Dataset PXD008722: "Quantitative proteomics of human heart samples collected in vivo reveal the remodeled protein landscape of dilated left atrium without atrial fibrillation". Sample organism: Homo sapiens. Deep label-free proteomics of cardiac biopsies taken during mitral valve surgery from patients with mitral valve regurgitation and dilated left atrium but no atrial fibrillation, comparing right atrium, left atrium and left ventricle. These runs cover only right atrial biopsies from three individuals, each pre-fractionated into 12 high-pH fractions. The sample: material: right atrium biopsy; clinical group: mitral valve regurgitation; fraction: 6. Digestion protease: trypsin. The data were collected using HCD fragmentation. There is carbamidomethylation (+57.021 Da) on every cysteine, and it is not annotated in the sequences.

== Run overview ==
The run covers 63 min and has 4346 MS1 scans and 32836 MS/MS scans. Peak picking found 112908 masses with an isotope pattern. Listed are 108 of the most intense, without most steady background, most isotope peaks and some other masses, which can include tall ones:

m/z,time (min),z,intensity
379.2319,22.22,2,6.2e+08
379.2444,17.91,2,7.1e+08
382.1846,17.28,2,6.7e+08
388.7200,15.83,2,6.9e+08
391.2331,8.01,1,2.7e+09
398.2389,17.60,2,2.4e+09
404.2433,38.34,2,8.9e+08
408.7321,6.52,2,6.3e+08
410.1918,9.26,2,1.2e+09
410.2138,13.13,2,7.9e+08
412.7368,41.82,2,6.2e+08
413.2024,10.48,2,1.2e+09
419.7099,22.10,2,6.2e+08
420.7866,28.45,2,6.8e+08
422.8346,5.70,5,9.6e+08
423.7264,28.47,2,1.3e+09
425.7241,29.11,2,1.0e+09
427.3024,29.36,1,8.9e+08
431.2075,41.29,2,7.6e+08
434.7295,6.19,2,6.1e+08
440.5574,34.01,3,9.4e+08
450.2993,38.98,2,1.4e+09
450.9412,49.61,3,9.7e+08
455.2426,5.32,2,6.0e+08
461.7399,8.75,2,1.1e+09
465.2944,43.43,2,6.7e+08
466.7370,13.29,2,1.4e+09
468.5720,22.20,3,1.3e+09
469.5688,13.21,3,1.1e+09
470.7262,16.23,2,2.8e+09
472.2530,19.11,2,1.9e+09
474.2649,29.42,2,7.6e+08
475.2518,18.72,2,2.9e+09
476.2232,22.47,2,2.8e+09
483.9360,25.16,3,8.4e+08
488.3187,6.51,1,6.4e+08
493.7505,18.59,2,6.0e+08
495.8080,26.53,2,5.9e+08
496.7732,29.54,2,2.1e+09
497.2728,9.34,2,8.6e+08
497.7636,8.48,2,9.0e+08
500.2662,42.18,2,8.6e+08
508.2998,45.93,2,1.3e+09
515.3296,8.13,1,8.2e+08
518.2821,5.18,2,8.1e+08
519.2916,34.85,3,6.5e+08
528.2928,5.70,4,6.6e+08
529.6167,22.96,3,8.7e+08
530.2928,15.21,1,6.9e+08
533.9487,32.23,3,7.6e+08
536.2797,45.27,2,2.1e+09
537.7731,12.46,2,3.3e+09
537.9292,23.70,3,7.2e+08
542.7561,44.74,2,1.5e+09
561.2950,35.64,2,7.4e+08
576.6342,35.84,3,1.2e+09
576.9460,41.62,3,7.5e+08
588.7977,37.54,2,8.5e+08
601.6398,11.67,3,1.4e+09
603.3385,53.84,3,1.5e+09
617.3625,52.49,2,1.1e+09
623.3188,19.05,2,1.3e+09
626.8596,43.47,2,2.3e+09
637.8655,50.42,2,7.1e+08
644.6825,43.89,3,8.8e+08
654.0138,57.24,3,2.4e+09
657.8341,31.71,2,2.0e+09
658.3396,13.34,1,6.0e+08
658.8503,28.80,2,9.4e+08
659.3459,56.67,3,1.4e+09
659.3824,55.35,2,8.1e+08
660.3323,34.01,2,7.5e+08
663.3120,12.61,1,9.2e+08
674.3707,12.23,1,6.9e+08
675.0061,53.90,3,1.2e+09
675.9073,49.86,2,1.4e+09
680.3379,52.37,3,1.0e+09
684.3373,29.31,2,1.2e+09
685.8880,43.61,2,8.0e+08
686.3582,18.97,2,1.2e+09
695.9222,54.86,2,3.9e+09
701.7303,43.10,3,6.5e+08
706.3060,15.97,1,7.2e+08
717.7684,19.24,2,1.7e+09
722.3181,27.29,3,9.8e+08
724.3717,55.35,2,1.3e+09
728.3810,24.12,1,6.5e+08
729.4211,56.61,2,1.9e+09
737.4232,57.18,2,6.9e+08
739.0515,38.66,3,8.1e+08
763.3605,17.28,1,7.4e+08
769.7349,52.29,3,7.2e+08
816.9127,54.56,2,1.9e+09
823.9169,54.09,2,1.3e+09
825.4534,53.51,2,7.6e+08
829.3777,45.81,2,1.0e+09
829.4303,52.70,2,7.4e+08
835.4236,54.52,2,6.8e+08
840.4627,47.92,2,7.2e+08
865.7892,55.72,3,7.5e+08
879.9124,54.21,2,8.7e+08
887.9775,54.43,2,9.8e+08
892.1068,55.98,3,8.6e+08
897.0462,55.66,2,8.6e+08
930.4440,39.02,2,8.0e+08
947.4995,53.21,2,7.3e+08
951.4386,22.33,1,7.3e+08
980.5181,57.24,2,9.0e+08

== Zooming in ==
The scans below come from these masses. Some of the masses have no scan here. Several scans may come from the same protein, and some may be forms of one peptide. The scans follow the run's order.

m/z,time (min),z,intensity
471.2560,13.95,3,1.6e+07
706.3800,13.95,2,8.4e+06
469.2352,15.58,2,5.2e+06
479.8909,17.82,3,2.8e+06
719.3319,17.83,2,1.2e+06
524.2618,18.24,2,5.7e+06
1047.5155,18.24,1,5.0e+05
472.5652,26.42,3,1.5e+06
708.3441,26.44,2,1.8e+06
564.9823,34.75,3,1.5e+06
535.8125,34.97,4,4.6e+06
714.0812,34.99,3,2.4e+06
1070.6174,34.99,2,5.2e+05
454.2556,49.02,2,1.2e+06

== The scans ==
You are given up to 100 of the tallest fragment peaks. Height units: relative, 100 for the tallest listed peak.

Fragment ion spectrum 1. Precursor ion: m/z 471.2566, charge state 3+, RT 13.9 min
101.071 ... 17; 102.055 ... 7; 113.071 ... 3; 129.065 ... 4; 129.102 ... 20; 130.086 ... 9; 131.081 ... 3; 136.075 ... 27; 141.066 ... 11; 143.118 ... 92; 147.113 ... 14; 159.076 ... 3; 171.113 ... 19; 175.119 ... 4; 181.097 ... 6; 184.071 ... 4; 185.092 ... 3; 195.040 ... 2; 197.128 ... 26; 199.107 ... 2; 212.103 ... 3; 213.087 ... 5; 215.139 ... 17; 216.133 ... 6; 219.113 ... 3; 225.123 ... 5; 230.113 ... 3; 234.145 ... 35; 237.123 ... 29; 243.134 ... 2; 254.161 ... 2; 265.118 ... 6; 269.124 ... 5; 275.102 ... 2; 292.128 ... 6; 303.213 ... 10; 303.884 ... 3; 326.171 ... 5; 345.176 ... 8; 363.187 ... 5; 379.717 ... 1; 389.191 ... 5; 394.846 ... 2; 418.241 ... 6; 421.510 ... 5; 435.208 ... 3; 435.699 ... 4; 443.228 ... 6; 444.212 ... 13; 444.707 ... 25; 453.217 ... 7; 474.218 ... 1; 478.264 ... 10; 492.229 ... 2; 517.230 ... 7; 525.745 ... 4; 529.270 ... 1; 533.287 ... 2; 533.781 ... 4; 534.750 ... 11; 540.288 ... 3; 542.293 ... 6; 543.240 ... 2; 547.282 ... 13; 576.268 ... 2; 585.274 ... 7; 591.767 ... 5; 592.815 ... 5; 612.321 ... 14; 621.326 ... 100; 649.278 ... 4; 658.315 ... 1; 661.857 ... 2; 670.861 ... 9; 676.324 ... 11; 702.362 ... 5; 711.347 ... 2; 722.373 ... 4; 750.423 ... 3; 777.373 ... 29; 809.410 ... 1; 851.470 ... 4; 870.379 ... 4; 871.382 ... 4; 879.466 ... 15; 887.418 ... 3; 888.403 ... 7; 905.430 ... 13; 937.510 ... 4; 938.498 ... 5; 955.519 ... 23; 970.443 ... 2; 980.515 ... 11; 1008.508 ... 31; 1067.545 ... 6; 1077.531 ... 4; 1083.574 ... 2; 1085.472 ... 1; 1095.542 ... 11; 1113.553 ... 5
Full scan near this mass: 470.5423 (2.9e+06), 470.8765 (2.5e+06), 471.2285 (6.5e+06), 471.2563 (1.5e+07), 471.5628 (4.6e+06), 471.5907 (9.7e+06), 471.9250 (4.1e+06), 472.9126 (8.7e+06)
Peak labels: y1 = 147.113; y2 = 234.145; y3 = 363.187; y4 = 492.229; y6 = 702.362; y8 = 955.519; y8(2+) = 478.264; y9 = 1083.574; y9(2+) = 542.293; y10(2+) = 592.815; y11(2+) = 621.326; y12(2+) = 670.861; b2 = 171.113; y1-H2O = 129.102; y1-NH3 = 130.086; y2-H2O = 216.133; y3-H2O = 345.176; y4-H2O = 474.218; y8-H2O = 937.510; y8-NH3 = 938.498; y9-H2O(2+) = 533.287; y9-NH3(2+) = 533.781; y11-H2O(2+) = 612.321; y12-H2O(2+) = 661.857; a2 = 143.118; internal GT-CO = 131.081; internal GT-H2O = 141.066; internal GT = 159.076; internal TQ-H2O = 212.103; internal TQ = 230.113; internal PR = 254.161; imm. Q = 101.071; imm. E = 102.055
Matches: {"AVGTQPRPLEESK": "99%"}
Another precursor seems to contribute: ELTYQTEEDRK, charge 3, m/z 471.23; its peaks: b2 = 243.134; y2 = 303.213; y3 = 418.241; y4 = 547.282; y5 = 676.324; y6 = 777.373; y7 = 905.430

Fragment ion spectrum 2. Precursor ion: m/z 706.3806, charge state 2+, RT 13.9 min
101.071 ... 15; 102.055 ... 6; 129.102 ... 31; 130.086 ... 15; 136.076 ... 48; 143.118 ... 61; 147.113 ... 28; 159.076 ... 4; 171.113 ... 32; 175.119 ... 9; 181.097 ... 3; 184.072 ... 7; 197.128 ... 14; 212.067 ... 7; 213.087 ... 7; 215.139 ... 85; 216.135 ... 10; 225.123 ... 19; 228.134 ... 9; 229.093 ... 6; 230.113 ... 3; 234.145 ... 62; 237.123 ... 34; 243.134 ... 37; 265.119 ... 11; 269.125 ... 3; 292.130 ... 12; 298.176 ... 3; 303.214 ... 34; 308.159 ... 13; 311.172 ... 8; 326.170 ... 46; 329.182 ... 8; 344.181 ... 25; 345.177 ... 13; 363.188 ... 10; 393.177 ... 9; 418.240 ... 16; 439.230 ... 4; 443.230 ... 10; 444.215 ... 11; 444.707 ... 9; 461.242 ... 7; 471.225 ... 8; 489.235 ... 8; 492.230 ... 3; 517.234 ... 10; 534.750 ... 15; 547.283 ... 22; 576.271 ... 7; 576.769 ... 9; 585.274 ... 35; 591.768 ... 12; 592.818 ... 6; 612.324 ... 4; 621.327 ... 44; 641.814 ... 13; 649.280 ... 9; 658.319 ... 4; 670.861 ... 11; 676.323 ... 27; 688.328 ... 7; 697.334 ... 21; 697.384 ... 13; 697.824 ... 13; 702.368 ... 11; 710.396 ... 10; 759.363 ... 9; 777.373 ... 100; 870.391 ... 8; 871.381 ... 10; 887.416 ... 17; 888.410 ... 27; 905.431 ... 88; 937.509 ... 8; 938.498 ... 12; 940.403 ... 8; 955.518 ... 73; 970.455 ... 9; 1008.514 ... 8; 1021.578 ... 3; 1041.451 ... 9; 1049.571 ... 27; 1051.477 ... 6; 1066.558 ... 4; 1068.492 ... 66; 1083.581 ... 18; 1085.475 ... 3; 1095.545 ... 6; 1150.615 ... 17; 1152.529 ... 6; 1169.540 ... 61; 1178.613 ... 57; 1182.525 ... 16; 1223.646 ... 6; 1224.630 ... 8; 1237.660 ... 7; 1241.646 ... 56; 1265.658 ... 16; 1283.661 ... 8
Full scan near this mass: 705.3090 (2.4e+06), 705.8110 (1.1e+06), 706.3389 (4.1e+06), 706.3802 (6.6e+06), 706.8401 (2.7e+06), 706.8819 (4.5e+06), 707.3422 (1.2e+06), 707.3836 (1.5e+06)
Same neutral mass as scan 1, in a different charge state and at about the same time. The peaks in common include that scan's y3, y4, y6, y8, y9, y10(2+), y11(2+) and y12(2+).
Peak labels: y1 = 147.113; y2 = 234.145; y3 = 363.188; y4 = 492.230; y6 = 702.368; y8 = 955.518; y9 = 1083.581; y10(2+) = 592.818; y11 = 1241.646; y11(2+) = 621.327; y12(2+) = 670.861; b2 = 171.113; b3 = 228.134; b4 = 329.182; b7 = 710.396; b10 = 1049.571; b11 = 1178.613; b12 = 1265.658; y1-H2O = 129.102; y1-NH3 = 130.086; y2-H2O = 216.135; y3-H2O = 345.177; y8-H2O = 937.509; y8-NH3 = 938.498; y9-NH3 = 1066.558; y11-H2O = 1223.646; y11-NH3 = 1224.630; y11-H2O(2+) = 612.324; b4-H2O = 311.172; b5-H2O = 439.230; a2 = 143.118; a10 = 1021.578; a11 = 1150.615; a12 = 1237.660; imm. Q = 101.071; imm. E = 102.055
Matches: {"AVGTQPRPLEESK": "99%"}
Another precursor seems to contribute: ELTYQTEEDRK, charge 2, m/z 706.34; its peaks: b2 = 243.134; y2 = 303.214; b3 = 344.181; y3 = 418.240; y4 = 547.283; y5 = 676.323; y6 = 777.373; y7 = 905.431; y8 = 1068.492; y9 = 1169.540

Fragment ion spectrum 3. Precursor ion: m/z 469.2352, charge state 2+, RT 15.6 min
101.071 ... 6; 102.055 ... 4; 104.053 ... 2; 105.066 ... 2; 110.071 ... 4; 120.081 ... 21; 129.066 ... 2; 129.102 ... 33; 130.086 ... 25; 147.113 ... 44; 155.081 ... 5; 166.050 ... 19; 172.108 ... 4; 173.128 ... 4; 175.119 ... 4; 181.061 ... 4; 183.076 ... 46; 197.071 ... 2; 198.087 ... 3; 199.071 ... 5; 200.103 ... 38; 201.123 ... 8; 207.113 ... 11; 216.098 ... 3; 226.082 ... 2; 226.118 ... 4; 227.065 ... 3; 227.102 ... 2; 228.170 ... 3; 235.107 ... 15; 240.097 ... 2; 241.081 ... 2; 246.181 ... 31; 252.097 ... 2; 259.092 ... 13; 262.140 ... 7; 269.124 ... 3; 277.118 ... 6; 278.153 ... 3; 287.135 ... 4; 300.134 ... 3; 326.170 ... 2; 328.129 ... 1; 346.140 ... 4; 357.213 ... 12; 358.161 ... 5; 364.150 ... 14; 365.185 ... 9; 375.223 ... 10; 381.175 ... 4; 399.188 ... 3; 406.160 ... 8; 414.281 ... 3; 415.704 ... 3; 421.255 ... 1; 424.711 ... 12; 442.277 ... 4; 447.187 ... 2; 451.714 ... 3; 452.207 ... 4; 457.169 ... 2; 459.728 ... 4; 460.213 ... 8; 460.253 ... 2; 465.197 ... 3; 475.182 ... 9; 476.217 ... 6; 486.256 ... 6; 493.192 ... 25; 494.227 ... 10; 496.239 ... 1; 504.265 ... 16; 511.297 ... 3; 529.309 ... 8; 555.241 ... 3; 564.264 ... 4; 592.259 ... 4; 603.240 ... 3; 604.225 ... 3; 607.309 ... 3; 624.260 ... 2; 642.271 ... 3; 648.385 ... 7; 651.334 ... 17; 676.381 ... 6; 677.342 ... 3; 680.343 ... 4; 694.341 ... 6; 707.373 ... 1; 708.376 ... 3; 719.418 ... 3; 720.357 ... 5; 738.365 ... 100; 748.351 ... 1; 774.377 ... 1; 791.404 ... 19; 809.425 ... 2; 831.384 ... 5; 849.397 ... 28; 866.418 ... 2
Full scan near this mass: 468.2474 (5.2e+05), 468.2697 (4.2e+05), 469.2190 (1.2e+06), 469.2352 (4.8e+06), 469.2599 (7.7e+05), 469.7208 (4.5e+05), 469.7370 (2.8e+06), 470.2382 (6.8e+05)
Peak labels: y1 = 147.113; y2 = 246.181; y3 = 375.223; y4 = 504.265; y5 = 651.334; y5(2+) = 326.170; y6 = 738.365; y7 = 866.418; b2 = 200.103; b3 = 287.135; y1-H2O = 129.102; y1-NH3 = 130.086; y2-H2O = 228.170; y3-H2O = 357.213; y4-H2O = 486.256; y6-H2O = 720.357; y7-NH3 = 849.397; y7-H2O(2+) = 424.711; b2-NH3 = 183.076; b3-H2O = 269.124; a2 = 172.108; internal QS-H2O = 198.087; internal SF-CO = 207.113; internal QS = 216.098; internal SF = 235.107; internal EE-H2O = 241.081; internal EE = 259.092; internal FE = 277.118; internal SFE-H2O = 346.140; internal EEV = 358.161; internal SFE = 364.150; internal FEE = 406.160; internal SFEE = 493.192; imm. Q = 101.071; imm. E = 102.055; imm. F = 120.081
Matches: {"AQSFEEVK": "99%"}

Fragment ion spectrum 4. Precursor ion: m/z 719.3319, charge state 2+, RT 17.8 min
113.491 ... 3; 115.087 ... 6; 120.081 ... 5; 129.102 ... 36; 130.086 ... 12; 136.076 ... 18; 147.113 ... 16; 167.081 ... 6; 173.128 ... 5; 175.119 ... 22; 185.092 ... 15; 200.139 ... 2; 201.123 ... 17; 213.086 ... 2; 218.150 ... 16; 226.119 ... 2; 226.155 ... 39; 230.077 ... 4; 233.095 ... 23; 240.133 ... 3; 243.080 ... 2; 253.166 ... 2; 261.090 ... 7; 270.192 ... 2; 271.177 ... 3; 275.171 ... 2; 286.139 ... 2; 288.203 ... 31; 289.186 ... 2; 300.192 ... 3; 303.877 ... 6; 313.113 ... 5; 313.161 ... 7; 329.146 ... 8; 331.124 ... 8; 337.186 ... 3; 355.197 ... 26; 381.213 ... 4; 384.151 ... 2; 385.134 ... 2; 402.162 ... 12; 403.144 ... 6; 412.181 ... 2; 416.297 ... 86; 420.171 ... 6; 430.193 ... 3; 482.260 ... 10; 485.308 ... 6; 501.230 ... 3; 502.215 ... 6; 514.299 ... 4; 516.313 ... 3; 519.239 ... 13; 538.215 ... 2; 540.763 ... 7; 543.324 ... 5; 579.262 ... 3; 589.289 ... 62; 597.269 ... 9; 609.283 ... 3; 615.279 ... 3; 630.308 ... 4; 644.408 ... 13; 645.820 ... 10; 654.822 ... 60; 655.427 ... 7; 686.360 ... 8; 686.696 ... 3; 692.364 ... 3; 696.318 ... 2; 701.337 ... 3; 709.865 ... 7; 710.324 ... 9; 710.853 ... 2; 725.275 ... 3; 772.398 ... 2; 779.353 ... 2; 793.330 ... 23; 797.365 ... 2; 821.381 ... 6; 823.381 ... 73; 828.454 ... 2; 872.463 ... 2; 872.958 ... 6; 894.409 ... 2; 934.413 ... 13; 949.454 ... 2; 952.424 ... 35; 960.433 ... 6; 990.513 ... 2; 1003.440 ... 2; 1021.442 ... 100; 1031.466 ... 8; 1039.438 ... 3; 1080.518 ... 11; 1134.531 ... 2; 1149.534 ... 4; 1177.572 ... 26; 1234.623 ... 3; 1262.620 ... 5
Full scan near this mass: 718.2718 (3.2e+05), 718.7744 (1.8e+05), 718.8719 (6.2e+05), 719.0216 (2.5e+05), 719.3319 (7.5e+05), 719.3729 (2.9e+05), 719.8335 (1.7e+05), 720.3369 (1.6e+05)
Peak labels: y1 = 147.113; y2 = 218.150; y3 = 381.213; y4 = 482.260; y7 = 823.381; y8 = 952.424; y9 = 1080.518; y9(2+) = 540.763; y10 = 1177.572; y10(2+) = 589.289; b2 = 261.090; b5 = 615.279; y1-H2O = 129.102; y1-NH3 = 130.086; y2-H2O = 200.139; y2-NH3 = 201.123; y8-H2O = 934.413; b2-H2O = 243.080; b5-H2O = 597.269; b9-H2O = 1039.438; a2 = 233.095; parent-H2O(2+) = 710.324; internal PKE-H2O = 337.186; internal PKE = 355.197; internal PKEPED = 696.318; imm. Y = 136.076
Matches: {"EMPKEPEDTYAK": "99%"}

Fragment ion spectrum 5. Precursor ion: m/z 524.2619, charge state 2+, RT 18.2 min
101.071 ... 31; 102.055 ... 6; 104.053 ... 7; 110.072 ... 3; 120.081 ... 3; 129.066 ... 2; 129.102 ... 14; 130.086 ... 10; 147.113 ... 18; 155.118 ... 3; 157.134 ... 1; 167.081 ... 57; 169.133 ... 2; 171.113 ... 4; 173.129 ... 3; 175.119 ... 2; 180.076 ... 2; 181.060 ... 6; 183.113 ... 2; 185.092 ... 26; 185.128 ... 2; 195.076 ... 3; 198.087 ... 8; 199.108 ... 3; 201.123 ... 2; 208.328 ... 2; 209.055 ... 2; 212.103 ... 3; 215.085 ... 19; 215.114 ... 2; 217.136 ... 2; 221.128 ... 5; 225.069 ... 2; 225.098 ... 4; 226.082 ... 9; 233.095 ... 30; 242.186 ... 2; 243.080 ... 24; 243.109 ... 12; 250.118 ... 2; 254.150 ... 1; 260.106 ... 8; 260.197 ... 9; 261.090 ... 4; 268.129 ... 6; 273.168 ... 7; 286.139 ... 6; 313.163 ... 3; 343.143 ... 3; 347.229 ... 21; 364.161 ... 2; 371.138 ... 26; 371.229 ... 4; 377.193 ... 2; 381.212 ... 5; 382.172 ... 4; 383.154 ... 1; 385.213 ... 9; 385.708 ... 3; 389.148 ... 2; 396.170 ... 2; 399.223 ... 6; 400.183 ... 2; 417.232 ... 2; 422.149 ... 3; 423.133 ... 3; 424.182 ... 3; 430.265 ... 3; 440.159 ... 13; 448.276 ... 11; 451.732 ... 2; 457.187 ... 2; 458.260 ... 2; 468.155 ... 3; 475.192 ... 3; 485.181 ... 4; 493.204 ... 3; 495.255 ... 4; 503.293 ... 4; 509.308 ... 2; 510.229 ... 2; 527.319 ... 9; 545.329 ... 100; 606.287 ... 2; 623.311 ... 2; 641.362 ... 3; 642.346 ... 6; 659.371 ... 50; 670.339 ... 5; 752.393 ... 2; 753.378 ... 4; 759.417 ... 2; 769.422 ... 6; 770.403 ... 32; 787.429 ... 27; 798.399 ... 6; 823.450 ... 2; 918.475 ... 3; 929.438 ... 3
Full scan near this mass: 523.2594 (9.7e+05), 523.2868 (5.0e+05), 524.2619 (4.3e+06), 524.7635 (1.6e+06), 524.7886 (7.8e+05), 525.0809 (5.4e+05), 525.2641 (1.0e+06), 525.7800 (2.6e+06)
Peak labels: y1 = 147.113; y2 = 260.197; y3 = 347.229; y4 = 448.276; y5 = 545.329; y5(2+) = 273.168; y6 = 659.371; y7 = 787.429; y8 = 918.475; b2 = 261.090; b3 = 389.148; y1-H2O = 129.102; y1-NH3 = 130.086; y2-H2O = 242.186; y4-H2O = 430.265; y5-H2O = 527.319; y6-H2O = 641.362; y6-NH3 = 642.346; y7-H2O = 769.422; y7-NH3 = 770.403; y7-H2O(2+) = 385.213; y7-NH3(2+) = 385.708; b2-H2O = 243.080; b3-H2O = 371.138; b4-H2O = 485.181; a1 = 102.055; a2 = 233.095; internal PT-CO = 171.113; internal SL-CO = 173.129; internal SL-H2O = 183.113; internal PT = 199.108; internal SL = 201.123; internal NP = 212.103; internal QN-CO = 215.114; internal QN = 243.109; internal MQ = 260.106; internal PTS-H2O = 268.129; internal PTS = 286.139; internal PTSL = 399.223; internal NPTS = 400.183; imm. Q = 101.071; imm. M = 104.053
Matches: {"EMQNPTSLK": "99%"}

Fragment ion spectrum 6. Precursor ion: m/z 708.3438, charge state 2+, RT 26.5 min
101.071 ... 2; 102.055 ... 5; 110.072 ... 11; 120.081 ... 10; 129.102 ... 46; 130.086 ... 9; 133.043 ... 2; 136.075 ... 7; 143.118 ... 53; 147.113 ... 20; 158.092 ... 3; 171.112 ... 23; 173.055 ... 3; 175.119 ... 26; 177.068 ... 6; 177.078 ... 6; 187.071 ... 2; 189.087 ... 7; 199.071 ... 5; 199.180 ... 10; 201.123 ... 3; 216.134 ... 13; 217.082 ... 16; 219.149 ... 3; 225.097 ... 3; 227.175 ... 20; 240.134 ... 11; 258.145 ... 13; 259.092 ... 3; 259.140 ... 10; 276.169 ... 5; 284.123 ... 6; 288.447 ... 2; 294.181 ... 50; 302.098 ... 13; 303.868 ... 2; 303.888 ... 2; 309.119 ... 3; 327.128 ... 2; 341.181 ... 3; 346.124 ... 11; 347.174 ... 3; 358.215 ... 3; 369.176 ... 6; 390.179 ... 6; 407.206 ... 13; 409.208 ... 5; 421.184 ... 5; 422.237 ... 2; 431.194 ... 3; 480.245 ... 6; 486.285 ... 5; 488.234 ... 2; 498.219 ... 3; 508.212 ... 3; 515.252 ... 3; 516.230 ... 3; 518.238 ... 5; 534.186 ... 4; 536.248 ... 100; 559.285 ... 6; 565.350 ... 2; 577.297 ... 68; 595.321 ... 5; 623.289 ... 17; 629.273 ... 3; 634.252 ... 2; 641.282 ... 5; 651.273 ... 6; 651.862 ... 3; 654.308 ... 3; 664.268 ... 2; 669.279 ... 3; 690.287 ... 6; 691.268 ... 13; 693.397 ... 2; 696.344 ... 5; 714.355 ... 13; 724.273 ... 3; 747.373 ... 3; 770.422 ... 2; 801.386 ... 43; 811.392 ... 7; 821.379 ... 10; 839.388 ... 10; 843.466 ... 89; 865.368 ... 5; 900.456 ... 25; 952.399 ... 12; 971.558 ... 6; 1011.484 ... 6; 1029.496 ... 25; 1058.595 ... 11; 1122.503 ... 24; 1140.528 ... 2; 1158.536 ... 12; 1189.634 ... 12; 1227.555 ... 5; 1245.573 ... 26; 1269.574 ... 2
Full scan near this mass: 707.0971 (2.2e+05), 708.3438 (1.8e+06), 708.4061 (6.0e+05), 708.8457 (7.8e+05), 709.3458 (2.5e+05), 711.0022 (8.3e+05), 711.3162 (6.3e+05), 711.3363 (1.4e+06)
Peak labels: y1 = 147.113; y2 = 294.181; y3 = 409.208; y4 = 480.245; y5 = 577.297; y6 = 714.355; y7 = 801.386; y8 = 900.456; y9 = 1029.496; y9(2+) = 515.252; y10 = 1158.536; y11 = 1245.573; y11(2+) = 623.289; b2 = 171.112; b3 = 258.145; b5 = 516.230; b8 = 839.388; b11 = 1122.503; b12 = 1269.574; y1-H2O = 129.102; y1-NH3 = 130.086; y2-H2O = 276.169; y5-H2O = 559.285; y6-H2O = 696.344; y9-H2O = 1011.484; y10-H2O = 1140.528; y11-H2O = 1227.555; b3-H2O = 240.134; b4-H2O = 369.176; b5-H2O = 498.219; b8-H2O = 821.379; a2 = 143.118; a5 = 488.234; a8 = 811.392; internal AD = 187.071; internal SE-CO = 189.087; internal SE-H2O = 199.071; internal LS = 201.123; internal SE = 217.082; internal SH = 225.097; internal EE = 259.092; internal PAD = 284.123; internal SEE = 346.124; internal HPAD = 421.184; internal PADF = 431.194; imm. E = 102.055; imm. H = 110.072; imm. F = 120.081
Matches: {"GLSEEVSHPADFK": "99%"}

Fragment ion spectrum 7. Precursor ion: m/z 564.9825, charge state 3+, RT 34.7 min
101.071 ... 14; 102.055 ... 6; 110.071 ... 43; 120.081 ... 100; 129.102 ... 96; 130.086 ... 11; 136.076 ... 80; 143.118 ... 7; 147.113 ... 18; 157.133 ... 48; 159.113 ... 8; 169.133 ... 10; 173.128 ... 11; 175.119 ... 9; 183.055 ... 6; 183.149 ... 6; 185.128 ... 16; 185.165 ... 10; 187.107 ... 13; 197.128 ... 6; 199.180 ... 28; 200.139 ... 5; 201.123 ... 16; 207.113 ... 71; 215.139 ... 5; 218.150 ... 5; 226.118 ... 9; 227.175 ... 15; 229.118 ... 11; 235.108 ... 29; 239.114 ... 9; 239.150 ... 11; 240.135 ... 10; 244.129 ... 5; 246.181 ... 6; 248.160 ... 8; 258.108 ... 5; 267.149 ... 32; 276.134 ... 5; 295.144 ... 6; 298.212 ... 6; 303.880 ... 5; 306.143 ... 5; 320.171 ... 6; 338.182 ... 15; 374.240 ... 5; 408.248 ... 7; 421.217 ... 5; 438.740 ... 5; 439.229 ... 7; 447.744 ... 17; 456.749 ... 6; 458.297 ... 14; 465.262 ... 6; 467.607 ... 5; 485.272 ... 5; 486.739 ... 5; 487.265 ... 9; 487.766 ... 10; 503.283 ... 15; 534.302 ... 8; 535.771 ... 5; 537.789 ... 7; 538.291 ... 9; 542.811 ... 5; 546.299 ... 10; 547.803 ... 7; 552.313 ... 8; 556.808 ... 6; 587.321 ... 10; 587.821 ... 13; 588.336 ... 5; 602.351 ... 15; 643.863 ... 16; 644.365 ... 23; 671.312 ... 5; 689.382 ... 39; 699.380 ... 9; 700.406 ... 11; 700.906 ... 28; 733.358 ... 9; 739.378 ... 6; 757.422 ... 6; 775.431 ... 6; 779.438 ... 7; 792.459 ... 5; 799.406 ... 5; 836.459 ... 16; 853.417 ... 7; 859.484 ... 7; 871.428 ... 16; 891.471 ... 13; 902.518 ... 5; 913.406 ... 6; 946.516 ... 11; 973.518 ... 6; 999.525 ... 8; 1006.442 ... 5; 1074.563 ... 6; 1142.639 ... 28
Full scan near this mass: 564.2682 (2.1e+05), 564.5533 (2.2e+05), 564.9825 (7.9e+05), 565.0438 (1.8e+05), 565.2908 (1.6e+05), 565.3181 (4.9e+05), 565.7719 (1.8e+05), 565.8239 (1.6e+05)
Peak labels: y1 = 147.113; y2 = 246.181; y3 = 374.240; y4 = 503.283; y5 = 602.351; y6 = 689.382; y8 = 859.484; y9 = 946.516; y11 = 1142.639; b2 = 295.144; b8 = 891.471; b10(2+) = 546.299; y1-H2O = 129.102; y1-NH3 = 130.086; y4-H2O = 485.272; b10-NH3 = 1074.563; b10-NH3(2+) = 537.789; b11-NH3(2+) = 587.321; a2 = 267.149; internal VSG-H2O = 226.118; internal VSG = 244.129; imm. Q = 101.071; imm. E = 102.055; imm. F = 120.081; b10-NH3(2+) M+1 = 538.291; b11-NH3(2+) M+1 = 587.821
Matches: {"FFQKPVSGLSVEQVK": "99%"}

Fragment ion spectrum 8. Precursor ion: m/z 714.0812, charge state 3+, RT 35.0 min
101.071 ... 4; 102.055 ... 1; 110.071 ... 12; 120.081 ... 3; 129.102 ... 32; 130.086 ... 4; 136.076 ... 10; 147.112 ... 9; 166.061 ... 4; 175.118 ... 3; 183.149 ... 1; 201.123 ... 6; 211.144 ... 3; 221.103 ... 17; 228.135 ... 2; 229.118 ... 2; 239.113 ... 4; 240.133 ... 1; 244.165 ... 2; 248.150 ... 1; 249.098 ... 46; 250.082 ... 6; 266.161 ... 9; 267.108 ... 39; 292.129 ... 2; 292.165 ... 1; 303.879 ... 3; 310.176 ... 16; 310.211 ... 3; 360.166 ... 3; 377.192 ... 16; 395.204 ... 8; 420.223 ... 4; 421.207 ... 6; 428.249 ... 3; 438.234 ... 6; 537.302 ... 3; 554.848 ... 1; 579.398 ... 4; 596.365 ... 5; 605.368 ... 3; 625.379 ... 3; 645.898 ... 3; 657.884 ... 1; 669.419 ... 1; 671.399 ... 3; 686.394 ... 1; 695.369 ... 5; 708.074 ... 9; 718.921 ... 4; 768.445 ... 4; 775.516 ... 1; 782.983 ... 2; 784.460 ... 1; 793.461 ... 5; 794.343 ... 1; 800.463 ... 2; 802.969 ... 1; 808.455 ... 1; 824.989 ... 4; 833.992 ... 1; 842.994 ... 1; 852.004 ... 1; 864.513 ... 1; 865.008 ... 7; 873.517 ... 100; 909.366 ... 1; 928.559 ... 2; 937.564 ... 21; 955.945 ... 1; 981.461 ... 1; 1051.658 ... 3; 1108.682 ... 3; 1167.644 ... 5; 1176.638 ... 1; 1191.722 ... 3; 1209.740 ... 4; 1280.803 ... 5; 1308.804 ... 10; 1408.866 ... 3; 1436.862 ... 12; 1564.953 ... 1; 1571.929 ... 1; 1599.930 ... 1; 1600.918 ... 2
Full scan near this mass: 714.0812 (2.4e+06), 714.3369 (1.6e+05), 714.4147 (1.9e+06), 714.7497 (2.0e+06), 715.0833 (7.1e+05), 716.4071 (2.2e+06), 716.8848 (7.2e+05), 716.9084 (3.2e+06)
Peak labels: y1 = 147.112; y2 = 310.176; y3 = 438.234; y4 = 537.302; y6 = 695.369; y7 = 808.455; y10 = 1167.644; y12(2+) = 718.921; y13(2+) = 768.445; y14(2+) = 824.989; y15(2+) = 873.517; y16(2+) = 937.564; y16(3+) = 625.379; b2 = 267.108; b3 = 395.204; b15(2+) = 852.004; y1-H2O = 129.102; y1-NH3 = 130.086; y2-H2O = 292.165; y3-H2O = 420.223; y3-NH3 = 421.207; y15-H2O(2+) = 864.513; y15-NH3(2+) = 865.008; y16-H2O(2+) = 928.559; b2-H2O = 249.098; b3-H2O = 377.192; b6-H2O = 686.394; b7-NH3 = 800.463; b11-H2O(2+) = 657.884; b14-H2O(2+) = 793.461; b15-H2O(2+) = 842.994; a1 = 102.055; a2 = 239.113; parent-H2O(3+) = 708.074; internal PL-CO = 183.149; internal TV = 201.123; internal PL = 211.144; internal VQ = 228.135; internal HK = 266.161; internal QY = 292.129; internal PLV = 310.211; internal PLVLR = 579.398; imm. Q = 101.071; imm. H = 110.071; imm. Y = 136.076
Matches: {"EHKPLVLRPVYIGTVQYK": "99%"}

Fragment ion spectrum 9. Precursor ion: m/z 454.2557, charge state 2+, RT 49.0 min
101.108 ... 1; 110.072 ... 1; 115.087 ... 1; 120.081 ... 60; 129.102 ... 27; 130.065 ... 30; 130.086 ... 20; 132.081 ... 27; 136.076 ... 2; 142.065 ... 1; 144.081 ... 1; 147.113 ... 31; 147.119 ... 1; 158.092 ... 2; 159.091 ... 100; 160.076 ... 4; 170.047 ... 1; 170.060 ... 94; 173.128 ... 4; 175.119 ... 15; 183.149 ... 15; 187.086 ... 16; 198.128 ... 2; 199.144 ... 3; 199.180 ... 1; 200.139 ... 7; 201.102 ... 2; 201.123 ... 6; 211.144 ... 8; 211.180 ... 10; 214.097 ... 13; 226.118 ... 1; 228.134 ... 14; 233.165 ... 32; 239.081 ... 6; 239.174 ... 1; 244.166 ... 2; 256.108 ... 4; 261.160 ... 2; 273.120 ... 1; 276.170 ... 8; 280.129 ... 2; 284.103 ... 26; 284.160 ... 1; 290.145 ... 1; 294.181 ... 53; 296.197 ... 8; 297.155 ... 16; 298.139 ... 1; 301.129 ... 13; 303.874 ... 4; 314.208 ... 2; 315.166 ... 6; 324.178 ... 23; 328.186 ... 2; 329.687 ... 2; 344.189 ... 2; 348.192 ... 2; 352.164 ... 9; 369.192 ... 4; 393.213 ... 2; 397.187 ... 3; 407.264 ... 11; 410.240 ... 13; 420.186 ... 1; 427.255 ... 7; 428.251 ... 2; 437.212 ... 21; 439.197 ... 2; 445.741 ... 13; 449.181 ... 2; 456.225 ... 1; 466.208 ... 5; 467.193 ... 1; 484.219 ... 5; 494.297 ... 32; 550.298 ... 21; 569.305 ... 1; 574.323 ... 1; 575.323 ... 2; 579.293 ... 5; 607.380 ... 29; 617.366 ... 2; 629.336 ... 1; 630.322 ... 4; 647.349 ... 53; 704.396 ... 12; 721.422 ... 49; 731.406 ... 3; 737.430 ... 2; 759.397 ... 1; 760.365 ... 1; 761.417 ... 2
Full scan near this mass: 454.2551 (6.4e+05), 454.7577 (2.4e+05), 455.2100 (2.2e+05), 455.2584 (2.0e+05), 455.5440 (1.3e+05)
Peak labels: y1 = 147.113; y2 = 294.181; y3 = 407.264; y4 = 494.297; y5 = 607.380; y6 = 721.422; b2 = 301.129; y1-H2O = 129.102; y1-NH3 = 130.086; y2-H2O = 276.170; y6-NH3 = 704.396; b2-NH3 = 284.103; b3-NH3 = 397.187; b4-NH3 = 484.219; parent-NH3(2+) = 445.741; internal IS-CO = 173.128; internal NI-CO = 200.139; internal IS = 201.123; internal NI = 228.134; internal IF-CO = 233.165; internal IF = 261.160; internal ISI-H2O = 296.197; internal NIS-H2O = 297.155; internal ISI = 314.208; internal NIS = 315.166; internal SIF = 348.192; internal NISI = 428.251; imm. K = 101.108; imm. F = 120.081; imm. W = 159.091
Matches: {"WNISIFK": "99%"}

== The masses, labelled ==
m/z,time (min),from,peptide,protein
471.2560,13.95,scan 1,AVGTQPRPLEESK,CMYA5
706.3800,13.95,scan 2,AVGTQPRPLEESK,CMYA5
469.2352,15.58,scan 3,AQSFEEVK,CMYA5
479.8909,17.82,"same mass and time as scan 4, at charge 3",EMPKEPEDTYAK,CMYA5
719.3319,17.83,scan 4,EMPKEPEDTYAK,CMYA5
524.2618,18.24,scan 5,EMQNPTSLK,CMYA5
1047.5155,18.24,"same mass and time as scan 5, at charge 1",EMQNPTSLK,CMYA5
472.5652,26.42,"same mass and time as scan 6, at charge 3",GLSEEVSHPADFK,CMYA5
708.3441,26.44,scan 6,GLSEEVSHPADFK,CMYA5
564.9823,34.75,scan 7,FFQKPVSGLSVEQVK,CMYA5
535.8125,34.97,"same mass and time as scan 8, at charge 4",EHKPLVLRPVYIGTVQYK,CMYA5
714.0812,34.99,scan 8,EHKPLVLRPVYIGTVQYK,CMYA5
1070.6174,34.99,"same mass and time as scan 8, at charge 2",EHKPLVLRPVYIGTVQYK,CMYA5
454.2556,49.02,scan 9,WNISIFK,CMYA5

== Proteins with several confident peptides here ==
- Scans 1, 2, 3, 4, 5, 6, 7, 8 and 9: 8 peptides of Cardiomyopathy-associated protein 5 (CMYA5, Q8N3K9). These scans cover residues 211-228, 1750-1762, 2047-2061, 2357-2363, 2432-2440, 2702-2714, 2912-2923 and 3607-3614 of its 4069 residues.